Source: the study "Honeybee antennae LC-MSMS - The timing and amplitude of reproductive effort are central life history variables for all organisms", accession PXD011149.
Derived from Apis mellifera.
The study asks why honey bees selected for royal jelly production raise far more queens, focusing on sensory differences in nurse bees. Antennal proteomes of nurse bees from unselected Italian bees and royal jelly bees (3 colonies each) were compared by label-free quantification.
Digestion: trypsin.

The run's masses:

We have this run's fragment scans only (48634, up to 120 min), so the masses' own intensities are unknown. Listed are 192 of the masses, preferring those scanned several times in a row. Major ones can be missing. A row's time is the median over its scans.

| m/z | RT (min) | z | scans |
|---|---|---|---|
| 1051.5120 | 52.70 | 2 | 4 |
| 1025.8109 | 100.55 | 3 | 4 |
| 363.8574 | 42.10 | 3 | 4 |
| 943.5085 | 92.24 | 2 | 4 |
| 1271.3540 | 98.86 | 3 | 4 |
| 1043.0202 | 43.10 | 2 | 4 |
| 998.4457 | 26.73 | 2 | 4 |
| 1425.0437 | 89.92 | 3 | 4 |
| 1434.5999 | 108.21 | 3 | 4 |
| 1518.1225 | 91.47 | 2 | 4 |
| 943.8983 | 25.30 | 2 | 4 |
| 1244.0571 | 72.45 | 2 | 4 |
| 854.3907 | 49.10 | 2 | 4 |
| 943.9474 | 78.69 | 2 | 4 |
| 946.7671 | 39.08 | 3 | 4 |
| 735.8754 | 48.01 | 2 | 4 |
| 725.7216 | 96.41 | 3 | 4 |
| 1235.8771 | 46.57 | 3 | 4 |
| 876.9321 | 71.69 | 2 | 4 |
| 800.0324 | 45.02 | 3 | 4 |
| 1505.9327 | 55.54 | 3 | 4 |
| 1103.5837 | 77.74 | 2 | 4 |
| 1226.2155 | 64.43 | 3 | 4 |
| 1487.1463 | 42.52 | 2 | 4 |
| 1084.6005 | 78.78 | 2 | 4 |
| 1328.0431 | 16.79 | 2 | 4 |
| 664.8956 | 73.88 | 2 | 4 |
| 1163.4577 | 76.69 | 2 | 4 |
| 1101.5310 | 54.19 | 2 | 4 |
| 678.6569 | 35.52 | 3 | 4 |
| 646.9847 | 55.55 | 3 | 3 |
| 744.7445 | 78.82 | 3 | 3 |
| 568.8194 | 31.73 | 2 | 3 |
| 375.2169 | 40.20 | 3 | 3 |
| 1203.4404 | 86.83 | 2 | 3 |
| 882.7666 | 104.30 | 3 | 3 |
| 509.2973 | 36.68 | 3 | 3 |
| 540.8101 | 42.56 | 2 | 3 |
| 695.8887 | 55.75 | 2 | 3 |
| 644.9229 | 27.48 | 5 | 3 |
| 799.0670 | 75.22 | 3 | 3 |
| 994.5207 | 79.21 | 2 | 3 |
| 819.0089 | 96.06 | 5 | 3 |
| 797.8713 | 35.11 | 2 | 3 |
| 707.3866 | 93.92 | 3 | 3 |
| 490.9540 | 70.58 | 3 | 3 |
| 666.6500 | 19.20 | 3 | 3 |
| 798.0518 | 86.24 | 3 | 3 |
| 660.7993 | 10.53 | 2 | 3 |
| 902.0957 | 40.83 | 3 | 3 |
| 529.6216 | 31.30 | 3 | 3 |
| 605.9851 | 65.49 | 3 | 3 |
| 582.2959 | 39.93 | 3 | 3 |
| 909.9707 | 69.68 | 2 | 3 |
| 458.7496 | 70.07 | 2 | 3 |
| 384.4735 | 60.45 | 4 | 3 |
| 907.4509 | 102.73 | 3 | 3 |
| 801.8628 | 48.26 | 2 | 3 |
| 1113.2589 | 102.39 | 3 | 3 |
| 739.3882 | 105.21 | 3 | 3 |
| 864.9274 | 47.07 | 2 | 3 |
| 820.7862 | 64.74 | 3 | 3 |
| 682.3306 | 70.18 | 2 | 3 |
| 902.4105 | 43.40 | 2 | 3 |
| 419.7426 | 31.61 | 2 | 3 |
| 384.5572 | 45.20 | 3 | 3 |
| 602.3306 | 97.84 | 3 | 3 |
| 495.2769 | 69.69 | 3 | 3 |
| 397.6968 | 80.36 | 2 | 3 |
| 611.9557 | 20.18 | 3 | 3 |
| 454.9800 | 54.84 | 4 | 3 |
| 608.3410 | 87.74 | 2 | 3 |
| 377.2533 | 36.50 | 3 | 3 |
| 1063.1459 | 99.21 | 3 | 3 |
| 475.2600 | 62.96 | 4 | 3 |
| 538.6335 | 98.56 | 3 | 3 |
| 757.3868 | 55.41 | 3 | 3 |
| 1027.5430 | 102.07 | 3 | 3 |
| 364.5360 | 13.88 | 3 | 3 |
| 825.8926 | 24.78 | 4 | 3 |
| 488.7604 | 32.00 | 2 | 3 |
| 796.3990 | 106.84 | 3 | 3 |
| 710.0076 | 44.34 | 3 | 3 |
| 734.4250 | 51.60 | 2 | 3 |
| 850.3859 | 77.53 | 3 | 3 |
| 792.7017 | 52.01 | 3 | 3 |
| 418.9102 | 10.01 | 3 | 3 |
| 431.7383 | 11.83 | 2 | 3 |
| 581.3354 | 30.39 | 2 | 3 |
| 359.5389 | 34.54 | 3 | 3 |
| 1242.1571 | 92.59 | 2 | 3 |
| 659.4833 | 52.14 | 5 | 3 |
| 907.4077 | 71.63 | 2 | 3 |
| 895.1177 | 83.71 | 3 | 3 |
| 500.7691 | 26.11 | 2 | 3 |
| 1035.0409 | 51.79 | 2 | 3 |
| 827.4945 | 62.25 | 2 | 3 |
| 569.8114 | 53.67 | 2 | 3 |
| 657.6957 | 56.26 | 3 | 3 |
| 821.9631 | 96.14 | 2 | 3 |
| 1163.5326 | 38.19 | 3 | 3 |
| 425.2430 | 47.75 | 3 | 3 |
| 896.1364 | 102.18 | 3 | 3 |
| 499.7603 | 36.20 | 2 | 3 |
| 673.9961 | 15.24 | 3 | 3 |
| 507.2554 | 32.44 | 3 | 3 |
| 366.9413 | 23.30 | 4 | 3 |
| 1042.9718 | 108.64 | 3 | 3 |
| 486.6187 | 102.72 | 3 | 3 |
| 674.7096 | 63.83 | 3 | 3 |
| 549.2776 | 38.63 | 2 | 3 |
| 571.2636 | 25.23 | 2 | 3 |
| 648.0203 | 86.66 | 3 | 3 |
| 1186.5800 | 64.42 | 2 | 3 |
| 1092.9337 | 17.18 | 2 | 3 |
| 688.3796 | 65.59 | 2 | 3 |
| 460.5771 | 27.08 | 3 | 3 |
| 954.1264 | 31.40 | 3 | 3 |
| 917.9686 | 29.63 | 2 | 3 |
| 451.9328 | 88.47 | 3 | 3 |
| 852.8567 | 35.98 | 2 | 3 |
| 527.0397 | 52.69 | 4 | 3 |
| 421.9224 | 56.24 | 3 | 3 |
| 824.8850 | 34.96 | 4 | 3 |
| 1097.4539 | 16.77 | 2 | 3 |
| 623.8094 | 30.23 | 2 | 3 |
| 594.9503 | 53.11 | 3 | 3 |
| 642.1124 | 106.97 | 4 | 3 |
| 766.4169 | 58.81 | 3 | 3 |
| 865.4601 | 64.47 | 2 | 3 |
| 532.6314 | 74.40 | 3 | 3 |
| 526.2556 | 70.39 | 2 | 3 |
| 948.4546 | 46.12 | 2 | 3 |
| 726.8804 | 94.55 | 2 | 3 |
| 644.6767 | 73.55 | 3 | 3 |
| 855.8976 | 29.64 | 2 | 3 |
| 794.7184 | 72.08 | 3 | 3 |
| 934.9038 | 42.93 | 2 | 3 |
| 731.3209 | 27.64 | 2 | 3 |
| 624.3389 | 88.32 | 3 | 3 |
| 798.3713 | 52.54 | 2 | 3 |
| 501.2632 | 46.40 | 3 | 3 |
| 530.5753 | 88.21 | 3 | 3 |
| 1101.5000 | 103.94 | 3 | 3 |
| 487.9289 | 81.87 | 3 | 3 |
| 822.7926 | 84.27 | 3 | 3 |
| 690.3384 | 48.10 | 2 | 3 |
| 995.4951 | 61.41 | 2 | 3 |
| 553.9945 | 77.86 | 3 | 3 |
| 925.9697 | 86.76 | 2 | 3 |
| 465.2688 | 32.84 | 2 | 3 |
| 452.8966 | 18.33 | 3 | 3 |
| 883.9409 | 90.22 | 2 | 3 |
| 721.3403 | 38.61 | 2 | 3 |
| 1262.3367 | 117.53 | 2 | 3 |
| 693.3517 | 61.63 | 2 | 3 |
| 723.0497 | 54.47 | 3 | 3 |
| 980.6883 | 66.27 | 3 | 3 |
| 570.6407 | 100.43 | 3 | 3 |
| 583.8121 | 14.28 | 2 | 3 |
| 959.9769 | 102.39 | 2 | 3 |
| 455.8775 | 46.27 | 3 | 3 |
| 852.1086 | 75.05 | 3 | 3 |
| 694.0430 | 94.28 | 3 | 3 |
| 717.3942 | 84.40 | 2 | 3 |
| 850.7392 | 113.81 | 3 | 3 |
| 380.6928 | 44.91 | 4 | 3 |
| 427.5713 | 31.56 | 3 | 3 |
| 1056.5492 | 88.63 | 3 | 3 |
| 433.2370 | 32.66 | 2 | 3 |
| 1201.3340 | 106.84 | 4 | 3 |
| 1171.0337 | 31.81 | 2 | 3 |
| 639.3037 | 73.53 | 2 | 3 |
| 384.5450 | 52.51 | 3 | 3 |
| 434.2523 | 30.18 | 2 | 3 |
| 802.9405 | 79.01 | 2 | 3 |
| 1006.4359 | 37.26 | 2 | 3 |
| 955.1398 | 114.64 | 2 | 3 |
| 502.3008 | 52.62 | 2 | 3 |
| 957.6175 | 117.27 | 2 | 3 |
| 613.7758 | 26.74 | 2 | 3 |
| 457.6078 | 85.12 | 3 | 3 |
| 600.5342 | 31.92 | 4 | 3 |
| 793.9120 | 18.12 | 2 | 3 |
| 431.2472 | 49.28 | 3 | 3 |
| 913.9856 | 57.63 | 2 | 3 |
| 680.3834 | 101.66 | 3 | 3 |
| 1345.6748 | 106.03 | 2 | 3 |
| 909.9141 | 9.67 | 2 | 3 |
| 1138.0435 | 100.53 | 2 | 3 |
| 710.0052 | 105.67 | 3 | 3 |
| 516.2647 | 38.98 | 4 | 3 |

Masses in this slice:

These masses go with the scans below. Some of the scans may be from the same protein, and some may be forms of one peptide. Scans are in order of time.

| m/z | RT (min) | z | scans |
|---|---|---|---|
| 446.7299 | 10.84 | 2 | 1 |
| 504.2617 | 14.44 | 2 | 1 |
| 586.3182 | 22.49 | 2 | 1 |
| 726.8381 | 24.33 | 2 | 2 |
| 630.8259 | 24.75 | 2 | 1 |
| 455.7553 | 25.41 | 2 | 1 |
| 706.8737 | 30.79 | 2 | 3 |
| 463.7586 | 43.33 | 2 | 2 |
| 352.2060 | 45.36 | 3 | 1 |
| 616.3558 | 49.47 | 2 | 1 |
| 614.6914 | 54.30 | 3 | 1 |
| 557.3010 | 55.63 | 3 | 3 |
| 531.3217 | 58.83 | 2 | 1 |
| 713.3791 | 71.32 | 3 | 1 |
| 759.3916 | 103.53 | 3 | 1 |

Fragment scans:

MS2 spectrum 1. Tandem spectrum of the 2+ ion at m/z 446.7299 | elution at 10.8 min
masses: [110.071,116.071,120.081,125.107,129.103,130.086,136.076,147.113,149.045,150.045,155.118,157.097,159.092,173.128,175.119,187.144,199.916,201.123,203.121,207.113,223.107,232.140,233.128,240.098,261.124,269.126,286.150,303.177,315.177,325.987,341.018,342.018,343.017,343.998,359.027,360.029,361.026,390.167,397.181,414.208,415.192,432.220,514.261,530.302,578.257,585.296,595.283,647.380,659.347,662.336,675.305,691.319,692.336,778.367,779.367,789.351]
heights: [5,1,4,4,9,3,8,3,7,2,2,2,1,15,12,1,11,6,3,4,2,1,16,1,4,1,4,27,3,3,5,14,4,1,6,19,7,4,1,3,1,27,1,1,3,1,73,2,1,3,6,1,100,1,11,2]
Fragment matches: 692.336 = y5, 595.283 = y4, 303.177 = y2, 432.220 = y3, 233.128 = PY-CO internal, 173.128 = a2, 175.119 = y1, 779.367 = y6, 136.076 = immonium Y, 201.123 = b2, 675.305 = y5-NH3, 261.124 = PY internal, 286.150 = y2-NH3, 390.167 = PYE internal, 578.257 = y4-NH3, 414.208 = y3-H2O, 415.192 = y3-NH3
Peptide call: LSPYEQR
Reliability: very strong, 99%
Not ruled out: n/a

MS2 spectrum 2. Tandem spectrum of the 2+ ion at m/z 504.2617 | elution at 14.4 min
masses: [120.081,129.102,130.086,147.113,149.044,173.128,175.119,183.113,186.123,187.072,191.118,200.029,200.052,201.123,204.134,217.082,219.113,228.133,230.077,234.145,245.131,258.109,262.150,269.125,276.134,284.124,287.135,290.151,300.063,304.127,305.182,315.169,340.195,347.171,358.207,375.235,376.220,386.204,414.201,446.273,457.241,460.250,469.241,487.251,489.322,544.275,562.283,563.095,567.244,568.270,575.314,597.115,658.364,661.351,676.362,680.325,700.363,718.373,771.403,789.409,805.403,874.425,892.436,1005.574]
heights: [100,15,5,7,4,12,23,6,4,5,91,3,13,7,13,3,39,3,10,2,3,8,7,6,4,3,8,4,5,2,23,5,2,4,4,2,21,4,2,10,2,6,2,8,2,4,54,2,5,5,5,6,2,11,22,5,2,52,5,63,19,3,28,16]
Fragment matches: 120.081 = immonium F, 191.118 = a2, 789.409 = y9, 562.283 = y6, 718.373 = y8, 219.113 = b2, 305.182 = y3, 376.220 = y4, 129.102 = y1-H2O, 204.134 = y2, 661.351 = y7, 487.251 = y5-H2O, 258.109 = GEA internal, 147.113 = y1, 187.072 = GE internal, 771.403 = y9-H2O, 130.086 = y1-NH3, 347.171 = b4, 544.275 = y6-H2O, 186.123 = y2-H2O, 276.134 = FAG internal, 386.204 = y9-H2O²⁺, 290.151 = b3, 358.207 = y4-H2O, 228.133 = AGV internal, 700.363 = y8-H2O
Peptide call: AFAGVGEATGK
Reliability: very strong, 99%
Not ruled out: n/a

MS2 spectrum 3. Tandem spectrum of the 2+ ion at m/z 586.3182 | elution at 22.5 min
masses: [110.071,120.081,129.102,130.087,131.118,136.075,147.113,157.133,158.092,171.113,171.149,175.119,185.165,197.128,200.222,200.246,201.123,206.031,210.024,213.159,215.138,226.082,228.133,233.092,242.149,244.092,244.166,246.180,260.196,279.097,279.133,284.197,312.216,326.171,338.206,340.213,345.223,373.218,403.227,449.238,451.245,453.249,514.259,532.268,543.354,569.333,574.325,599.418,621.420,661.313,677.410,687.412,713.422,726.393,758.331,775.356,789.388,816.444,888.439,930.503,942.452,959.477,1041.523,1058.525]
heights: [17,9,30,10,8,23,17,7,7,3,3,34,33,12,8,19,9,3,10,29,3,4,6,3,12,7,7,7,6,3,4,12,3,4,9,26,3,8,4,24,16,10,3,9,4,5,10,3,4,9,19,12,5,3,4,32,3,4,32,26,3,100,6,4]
Fragment matches: 959.477 = y8, 175.119 = y1, 185.165 = a2, 888.439 = y7, 775.356 = y6, 213.159 = b2, 284.197 = b3, 532.268 = y4, 661.313 = y5, 158.092 = y1-NH3, 244.092 = NE internal, 228.133 = LN internal, 1041.523 = y9-NH3, 758.331 = y6-NH3, 403.227 = y3, 226.082 = NE-H2O internal, 942.452 = y8-NH3, 171.113 = VA internal, 514.259 = y4-H2O
Peptide call: IVALNEEVER
Reliability: very strong, 99%
Not ruled out: n/a

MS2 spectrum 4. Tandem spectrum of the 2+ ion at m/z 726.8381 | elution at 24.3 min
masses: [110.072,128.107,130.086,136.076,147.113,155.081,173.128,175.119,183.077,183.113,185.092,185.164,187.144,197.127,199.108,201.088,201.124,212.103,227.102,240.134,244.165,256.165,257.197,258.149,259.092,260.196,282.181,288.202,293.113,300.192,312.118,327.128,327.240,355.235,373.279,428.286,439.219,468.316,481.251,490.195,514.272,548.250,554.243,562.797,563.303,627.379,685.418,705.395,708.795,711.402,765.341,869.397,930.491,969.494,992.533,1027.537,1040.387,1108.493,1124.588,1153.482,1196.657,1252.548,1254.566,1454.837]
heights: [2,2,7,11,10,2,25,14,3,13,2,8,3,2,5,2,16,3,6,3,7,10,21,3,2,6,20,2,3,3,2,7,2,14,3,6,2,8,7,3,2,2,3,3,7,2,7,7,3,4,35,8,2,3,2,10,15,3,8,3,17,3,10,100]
Fragment matches: 765.341 = y6, 173.128 = a2, 282.181 = b3-H2O, 201.124 = b2, 183.113 = b2-H2O, 136.076 = immonium Y, 147.113 = y1, 327.128 = DPN internal, 130.086 = y1-NH3, 1153.482 = y9, 300.192 = b3, 554.243 = y4, 1252.548 = y10, 490.195 = PNDY internal, 439.219 = y3
Peptide call: VTVIC[Carbamidomethyl]DPNDYEK
Reliability: very strong, 99%
Not ruled out: n/a

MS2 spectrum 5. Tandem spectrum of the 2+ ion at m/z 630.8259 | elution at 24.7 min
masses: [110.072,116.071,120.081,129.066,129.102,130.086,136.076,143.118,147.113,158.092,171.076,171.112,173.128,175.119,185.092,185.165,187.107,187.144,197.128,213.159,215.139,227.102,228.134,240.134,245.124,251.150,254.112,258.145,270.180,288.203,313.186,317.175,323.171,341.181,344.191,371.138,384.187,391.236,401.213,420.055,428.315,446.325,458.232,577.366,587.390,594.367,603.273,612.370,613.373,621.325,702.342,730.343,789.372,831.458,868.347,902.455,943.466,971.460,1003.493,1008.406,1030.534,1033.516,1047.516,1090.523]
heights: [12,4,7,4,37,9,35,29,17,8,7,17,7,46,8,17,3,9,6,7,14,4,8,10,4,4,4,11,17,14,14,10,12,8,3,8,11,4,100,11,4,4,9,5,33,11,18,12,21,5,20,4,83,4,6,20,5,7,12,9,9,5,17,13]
Fragment matches: 401.213 = y3, 789.372 = y7, 175.119 = y1, 143.118 = a2, 702.342 = y6, 902.455 = y8, 603.273 = y5, 171.112 = b2, 215.139 = TL internal, 1003.493 = y9, 258.145 = b3, 384.187 = y3-NH3, 240.134 = b3-H2O, 187.144 = TL-CO internal, 158.092 = y1-NH3, 341.181 = b4-H2O, 197.128 = TL-H2O internal, 227.102 = PE internal, 187.107 = SV internal
Peptide call: GLSTLSVSDPER
Reliability: very strong, 99%
Not ruled out: n/a

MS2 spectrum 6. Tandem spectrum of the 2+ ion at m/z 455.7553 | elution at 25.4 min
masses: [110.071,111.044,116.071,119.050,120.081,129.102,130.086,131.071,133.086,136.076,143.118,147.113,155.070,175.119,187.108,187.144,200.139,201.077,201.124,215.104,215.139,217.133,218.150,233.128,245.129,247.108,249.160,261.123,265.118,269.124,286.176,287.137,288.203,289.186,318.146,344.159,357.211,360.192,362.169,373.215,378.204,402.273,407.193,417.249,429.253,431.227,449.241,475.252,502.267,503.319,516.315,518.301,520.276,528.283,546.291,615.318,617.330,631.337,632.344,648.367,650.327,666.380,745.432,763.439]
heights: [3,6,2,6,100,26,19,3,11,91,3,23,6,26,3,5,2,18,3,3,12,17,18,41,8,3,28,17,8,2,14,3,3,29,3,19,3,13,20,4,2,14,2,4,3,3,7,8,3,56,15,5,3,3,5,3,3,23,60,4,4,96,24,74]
Fragment matches: 120.081 = immonium F, 666.380 = y6, 136.076 = immonium Y, 763.439 = y7, 503.319 = y5, 233.128 = PY-CO internal, 289.186 = y3, 129.102 = y1-H2O, 745.432 = y7-H2O, 147.113 = y1, 362.169 = PYT internal, 130.086 = y1-NH3, 344.159 = PYT-H2O internal, 218.150 = y2, 261.123 = PY internal, 217.133 = a2, 402.273 = y4, 286.176 = TIA internal, 360.192 = YTI-H2O internal, 215.139 = TI internal, 475.252 = PYTI internal, 265.118 = YT internal, 245.129 = b2, 449.241 = YTIA internal, 187.144 = TI-CO internal, 546.291 = PYTIA internal, 373.215 = y7-H2O²⁺, 648.367 = y6-H2O, 617.330 = PYTIAA internal, 357.211 = TIAA internal, 201.124 = y2-NH3, 247.108 = YT-H2O internal, 200.139 = y2-H2O, 378.204 = YTI internal
Peptide call: FPYTIAAK
Reliability: very strong, 99%
Not ruled out: n/a

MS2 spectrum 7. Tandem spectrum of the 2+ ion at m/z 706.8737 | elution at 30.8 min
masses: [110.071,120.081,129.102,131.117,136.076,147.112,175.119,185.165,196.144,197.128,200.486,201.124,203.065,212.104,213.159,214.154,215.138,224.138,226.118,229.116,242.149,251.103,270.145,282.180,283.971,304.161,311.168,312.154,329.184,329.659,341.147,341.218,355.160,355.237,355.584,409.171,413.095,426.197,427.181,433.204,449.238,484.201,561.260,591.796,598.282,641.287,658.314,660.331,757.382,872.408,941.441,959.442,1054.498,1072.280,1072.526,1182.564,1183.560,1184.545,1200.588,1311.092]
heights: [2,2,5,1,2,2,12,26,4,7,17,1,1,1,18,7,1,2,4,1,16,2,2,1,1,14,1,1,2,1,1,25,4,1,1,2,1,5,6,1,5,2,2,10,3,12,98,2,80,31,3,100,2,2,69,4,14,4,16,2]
Fragment matches: 959.442 = y8, 658.314 = y5, 757.382 = y6, 1072.526 = y9, 872.408 = y7, 185.165 = a2, 341.218 = b3, 213.159 = b2, 242.149 = LQ internal, 1200.588 = y10, 304.161 = y2, 1183.560 = y10-NH3, 175.119 = y1, 641.287 = y5-NH3, 591.796 = y10-H2O²⁺, 197.128 = VP internal, 214.154 = LQ-CO internal, 355.160 = PQE internal, 1182.564 = y10-H2O, 226.118 = PQ internal, 484.201 = PQEE internal, 329.184 = QLS internal, 561.260 = y4, 433.204 = y3, 311.168 = QLS-H2O internal, 201.124 = LS internal, 312.154 = DVP internal, 203.065 = SD internal
Peptide call: VLQLSDVPQEER
Reliability: very strong, 99%
Not ruled out: n/a

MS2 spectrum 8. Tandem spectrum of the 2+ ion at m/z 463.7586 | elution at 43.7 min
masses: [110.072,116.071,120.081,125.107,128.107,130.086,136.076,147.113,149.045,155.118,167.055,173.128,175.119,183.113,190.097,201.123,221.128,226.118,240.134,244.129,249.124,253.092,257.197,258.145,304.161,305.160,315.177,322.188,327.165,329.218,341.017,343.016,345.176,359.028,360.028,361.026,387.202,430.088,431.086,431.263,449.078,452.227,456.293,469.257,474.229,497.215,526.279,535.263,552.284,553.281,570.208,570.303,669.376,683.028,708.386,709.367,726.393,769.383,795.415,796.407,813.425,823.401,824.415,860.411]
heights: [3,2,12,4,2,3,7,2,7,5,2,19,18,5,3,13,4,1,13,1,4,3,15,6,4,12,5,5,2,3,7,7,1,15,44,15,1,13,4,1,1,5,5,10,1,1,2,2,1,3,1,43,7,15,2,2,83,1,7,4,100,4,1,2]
Fragment matches: 813.425 = y7, 726.393 = y6, 570.303 = y4, 173.128 = a2, 175.119 = y1, 201.123 = b2, 240.134 = b3-H2O, 305.160 = y2-NH3, 120.081 = immonium F, 469.257 = y3, 669.376 = y5, 795.415 = y7-H2O, 258.145 = b3, 452.227 = y3-NH3, 183.113 = b2-H2O, 322.188 = y2, 249.124 = TF internal, 221.128 = TF-CO internal, 553.281 = y4-NH3, 709.367 = y6-NH3, 708.386 = y6-H2O, 244.129 = SGV internal, 226.118 = SGV-H2O internal, 345.176 = SGVT internal
Peptide call: LSGVTFFR
Reliability: very strong, 99%
Not ruled out: n/a

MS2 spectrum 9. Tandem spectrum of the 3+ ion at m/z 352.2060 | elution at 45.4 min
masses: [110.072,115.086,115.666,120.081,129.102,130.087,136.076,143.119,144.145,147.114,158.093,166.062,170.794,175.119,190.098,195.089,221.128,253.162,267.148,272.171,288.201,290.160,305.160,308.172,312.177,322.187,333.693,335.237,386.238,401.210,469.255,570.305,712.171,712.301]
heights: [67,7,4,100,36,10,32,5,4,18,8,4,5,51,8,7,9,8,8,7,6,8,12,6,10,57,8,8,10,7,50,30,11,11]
Relative to scan 8, this peptide measures about 128.09 Da heavier. Recurring here: that scan's y1, y2, y3 and y4. Moved by the same mass: scan 8's b3 to 386.238 (b4 here).
Fragment matches: 120.081 = immonium F, 322.187 = y2, 175.119 = y1, 469.255 = y3, 570.305 = y4, 305.160 = y2-NH3, 386.238 = b4, 158.093 = y1-NH3
Peptide call: KLSGVTFFR
Reliability: very strong, 99%
Not ruled out: n/a

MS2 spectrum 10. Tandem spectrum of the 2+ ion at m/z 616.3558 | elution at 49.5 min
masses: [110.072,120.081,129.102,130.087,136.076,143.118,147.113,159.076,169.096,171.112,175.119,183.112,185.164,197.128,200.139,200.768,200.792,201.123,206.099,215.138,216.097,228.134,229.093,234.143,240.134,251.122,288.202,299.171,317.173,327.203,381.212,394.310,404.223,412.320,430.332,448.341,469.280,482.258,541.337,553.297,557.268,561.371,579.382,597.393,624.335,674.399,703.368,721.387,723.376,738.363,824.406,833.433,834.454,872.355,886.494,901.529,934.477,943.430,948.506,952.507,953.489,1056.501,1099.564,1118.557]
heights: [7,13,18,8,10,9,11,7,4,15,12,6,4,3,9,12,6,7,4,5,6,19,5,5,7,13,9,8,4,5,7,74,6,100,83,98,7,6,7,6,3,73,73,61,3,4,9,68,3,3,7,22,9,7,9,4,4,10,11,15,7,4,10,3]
Fragment matches: 721.387 = y7, 129.102 = y1-H2O, 171.112 = b2, 120.081 = immonium F, 948.506 = y9, 147.113 = y1, 143.118 = a2, 130.087 = y1-NH3, 381.212 = y3, 553.297 = y5, 482.258 = y4, 624.335 = y6
Peptide call: VALNLPAATSFK
Reliability: very strong, 99%
Not ruled out: n/a

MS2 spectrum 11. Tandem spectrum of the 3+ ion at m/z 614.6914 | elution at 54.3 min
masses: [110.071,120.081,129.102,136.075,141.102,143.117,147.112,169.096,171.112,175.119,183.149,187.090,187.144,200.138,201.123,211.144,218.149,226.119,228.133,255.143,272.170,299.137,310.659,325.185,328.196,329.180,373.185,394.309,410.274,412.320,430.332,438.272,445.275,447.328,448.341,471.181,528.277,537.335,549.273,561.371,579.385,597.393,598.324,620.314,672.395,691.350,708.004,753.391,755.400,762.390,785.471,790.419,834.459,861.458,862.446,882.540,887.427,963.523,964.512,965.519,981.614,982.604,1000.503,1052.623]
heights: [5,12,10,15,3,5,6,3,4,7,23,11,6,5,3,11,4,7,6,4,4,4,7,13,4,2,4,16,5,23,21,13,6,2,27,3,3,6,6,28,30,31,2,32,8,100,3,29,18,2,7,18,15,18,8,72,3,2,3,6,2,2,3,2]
Fragment matches: 691.350 = b8, 882.540 = y8, 620.314 = b7, 861.458 = b10, 790.419 = b9, 438.272 = PLNI internal, 325.185 = PLN internal, 129.102 = y1-H2O, 672.395 = y6, 226.119 = PAG internal, 310.659 = b7²⁺, 549.273 = b6, 445.275 = y4, 147.112 = y1, 537.335 = PLNIV internal, 200.138 = y2-H2O, 110.071 = immonium H, 328.196 = y6-NH3²⁺, 218.149 = y2, 201.123 = y2-NH3, 981.614 = y9, 329.180 = y3-NH3
Peptide call: HVSPAGAAVAVPLNIVQAK
Reliability: very strong, 99%
Not ruled out: n/a

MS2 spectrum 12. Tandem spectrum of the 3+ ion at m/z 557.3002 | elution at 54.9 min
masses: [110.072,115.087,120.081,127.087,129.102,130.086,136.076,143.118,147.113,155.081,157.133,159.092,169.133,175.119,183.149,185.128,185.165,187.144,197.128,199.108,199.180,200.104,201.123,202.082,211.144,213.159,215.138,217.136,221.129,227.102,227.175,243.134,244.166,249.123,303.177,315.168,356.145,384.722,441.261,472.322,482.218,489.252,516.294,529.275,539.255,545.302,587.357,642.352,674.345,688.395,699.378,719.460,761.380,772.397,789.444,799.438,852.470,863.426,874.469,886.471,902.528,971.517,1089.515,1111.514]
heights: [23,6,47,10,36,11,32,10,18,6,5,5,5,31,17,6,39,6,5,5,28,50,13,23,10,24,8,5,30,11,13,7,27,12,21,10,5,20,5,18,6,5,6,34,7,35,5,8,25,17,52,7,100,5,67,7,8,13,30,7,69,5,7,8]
Fragment matches: 761.380 = y6, 699.378 = b6, 545.302 = y4, 529.275 = b4, 175.119 = y1, 874.469 = y7, 674.345 = y5, 303.177 = y2, 642.352 = b5, 971.517 = y8
Peptide call: RKEDIGPLSELEQR
Reliability: very strong, 99%
Not ruled out: n/a

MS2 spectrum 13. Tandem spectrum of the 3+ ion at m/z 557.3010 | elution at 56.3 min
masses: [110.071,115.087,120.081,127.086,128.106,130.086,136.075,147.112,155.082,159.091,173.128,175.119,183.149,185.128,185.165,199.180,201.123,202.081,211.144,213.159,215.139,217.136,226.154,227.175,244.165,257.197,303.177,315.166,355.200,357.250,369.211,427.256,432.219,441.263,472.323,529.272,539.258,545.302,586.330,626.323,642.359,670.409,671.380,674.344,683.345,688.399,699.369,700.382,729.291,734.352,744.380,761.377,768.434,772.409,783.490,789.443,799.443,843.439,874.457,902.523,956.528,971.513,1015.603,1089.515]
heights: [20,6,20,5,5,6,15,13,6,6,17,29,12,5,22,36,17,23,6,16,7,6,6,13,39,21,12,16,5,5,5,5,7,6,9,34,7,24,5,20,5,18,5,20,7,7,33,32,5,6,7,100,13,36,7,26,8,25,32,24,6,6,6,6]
The same precursor as scan 12. Shared peaks include scan 12's b5, y1, y2, y4, y5, y6, y7 and y8.
Fragment matches: 761.377 = y6, 529.272 = b4, 874.457 = y7, 175.119 = y1, 545.302 = y4, 674.344 = y5, 303.177 = y2, 432.219 = y3, 971.513 = y8, 642.359 = b5
Peptide call: RKEDIGPLSELEQR
Reliability: very strong, 99%
Not ruled out: n/a

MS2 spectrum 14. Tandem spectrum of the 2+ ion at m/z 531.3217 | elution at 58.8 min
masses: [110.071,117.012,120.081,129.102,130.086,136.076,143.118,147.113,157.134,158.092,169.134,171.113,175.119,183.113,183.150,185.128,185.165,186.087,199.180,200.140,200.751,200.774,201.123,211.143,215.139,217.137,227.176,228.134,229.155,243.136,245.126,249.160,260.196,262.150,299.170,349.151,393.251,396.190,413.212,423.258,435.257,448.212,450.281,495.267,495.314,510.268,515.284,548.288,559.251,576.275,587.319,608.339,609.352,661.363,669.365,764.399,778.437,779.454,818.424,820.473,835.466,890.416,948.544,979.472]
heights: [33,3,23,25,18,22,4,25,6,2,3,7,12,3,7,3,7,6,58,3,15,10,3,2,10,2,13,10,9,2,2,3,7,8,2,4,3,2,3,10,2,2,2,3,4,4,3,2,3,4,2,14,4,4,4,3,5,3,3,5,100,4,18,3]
Fragment matches: 835.466 = y8, 199.180 = a2, 129.102 = y1-H2O, 147.113 = y1, 136.076 = immonium Y, 948.544 = y9, 130.086 = y1-NH3, 608.339 = y5, 227.176 = b2, 423.258 = y3, 228.134 = LGG internal, 260.196 = y2, 171.113 = LG internal, 186.087 = GQ internal, 778.437 = y7, 143.118 = LG-CO internal, 349.151 = GQY internal, 818.424 = y8-NH3, 299.170 = LGQ internal, 158.092 = GQ-CO internal
Peptide call: LLGGLGQYLK
Reliability: very strong, 99%
Not ruled out: n/a

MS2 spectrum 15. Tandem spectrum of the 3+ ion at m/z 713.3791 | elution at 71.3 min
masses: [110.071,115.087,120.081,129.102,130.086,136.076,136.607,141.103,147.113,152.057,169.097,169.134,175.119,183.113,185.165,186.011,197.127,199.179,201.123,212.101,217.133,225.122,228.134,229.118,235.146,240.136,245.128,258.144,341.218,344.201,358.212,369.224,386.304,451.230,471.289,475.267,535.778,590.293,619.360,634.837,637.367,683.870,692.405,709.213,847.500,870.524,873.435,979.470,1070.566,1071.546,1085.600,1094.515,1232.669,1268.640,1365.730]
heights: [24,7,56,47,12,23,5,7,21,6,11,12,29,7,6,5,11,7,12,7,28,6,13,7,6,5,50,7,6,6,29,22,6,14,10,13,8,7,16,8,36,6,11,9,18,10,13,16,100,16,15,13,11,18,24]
Fragment matches: -
Peptide call: unidentified

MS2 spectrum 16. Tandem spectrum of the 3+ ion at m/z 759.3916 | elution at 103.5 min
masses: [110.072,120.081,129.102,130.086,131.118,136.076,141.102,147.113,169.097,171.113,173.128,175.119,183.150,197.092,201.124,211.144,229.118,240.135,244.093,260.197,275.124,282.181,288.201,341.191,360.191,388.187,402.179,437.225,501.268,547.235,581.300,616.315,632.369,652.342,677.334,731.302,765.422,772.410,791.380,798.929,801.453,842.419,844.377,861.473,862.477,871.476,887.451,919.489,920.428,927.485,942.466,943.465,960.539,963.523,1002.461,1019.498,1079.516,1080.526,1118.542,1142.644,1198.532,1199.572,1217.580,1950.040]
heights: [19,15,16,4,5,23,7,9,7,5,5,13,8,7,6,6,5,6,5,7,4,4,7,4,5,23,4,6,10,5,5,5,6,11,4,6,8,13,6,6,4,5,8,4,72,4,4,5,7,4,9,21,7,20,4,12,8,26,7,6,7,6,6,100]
Fragment matches: 862.477 = y8, 136.076 = immonium Y, 963.523 = y9, 175.119 = y1, 652.342 = y6, 844.377 = b7, 765.422 = y7, 731.302 = b6, 581.300 = y5, 282.181 = PLA internal, 402.179 = b3
Peptide call: LC[Carbamidomethyl]QVDDLLDQLTPLATAYAR
Reliability: strong, 90%
Not ruled out: n/a

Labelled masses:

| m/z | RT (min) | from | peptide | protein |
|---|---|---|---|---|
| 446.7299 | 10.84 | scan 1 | LSPYEQR | Cytochrome b-c1 complex subunit 8 (A0A7M7G0C0) |
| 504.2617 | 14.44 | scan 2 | AFAGVGEATGK | Cytochrome b-c1 complex subunit 8 (A0A7M7G0C0) |
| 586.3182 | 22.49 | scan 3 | IVALNEEVER | Nuclear pore glycoprotein p62 isoform X1 (A0A7M7H2J8) |
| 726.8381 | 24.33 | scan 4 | VTVIC[Carbamidomethyl]DPNDYEK | Bifunctional purine biosynthesis protein ATIC (A0A7M7R851) |
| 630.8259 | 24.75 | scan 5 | GLSTLSVSDPER | Nuclear pore glycoprotein p62 isoform X1 (A0A7M7H2J8) |
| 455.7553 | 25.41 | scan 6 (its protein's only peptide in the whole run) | FPYTIAAK | Uncharacterized protein LOC726118 (A0A7M7FYW9) (rests on one peptide) |
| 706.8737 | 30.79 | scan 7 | VLQLSDVPQEER | Innexin (A0A7M7G1S0) |
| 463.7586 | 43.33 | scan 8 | LSGVTFFR | Cytochrome b-c1 complex subunit 8 (A0A7M7G0C0) |
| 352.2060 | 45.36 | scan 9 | KLSGVTFFR | Cytochrome b-c1 complex subunit 8 (A0A7M7G0C0) |
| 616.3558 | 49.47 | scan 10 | VALNLPAATSFK | Bifunctional purine biosynthesis protein ATIC (A0A7M7R851) |
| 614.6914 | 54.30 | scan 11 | HVSPAGAAVAVPLNIVQAK | Bifunctional purine biosynthesis protein ATIC (A0A7M7R851) |
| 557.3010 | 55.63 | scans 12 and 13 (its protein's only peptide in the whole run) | RKEDIGPLSELEQR | Uncharacterized protein LOC409655 isoform X1 (A0A7M7MWH8) (rests on one peptide) |
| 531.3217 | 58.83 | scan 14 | LLGGLGQYLK | Innexin (A0A7M7G1S0) |
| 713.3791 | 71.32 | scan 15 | unlabelled | - |
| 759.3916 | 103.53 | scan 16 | LC[Carbamidomethyl]QVDDLLDQLTPLATAYAR | Bifunctional purine biosynthesis protein ATIC (A0A7M7R851) |

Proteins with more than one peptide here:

- Scans 1, 2, 8 and 9: 4 peptides of Cytochrome b-c1 complex subunit 8 (726747, A0A7M7G0C0). These scans cover residues 10-36 of its 81 residues.
- Scans 3 and 5: 2 peptides of Nuclear pore glycoprotein p62 isoform X1 (LOC409734, A0A7M7H2J8). These scans cover residues 307-316 and 348-359 of its 451 residues.
- Scans 4, 10, 11 and 16: 4 peptides of Bifunctional purine biosynthesis protein ATIC (412467, A0A7M7R851). These scans cover residues 142-153 and 255-305 of its 593 residues.
- Scans 7 and 14: 2 peptides of Innexin (LOC725480, A0A7M7G1S0). These scans cover residues 4-13 and 213-224 of its 361 residues.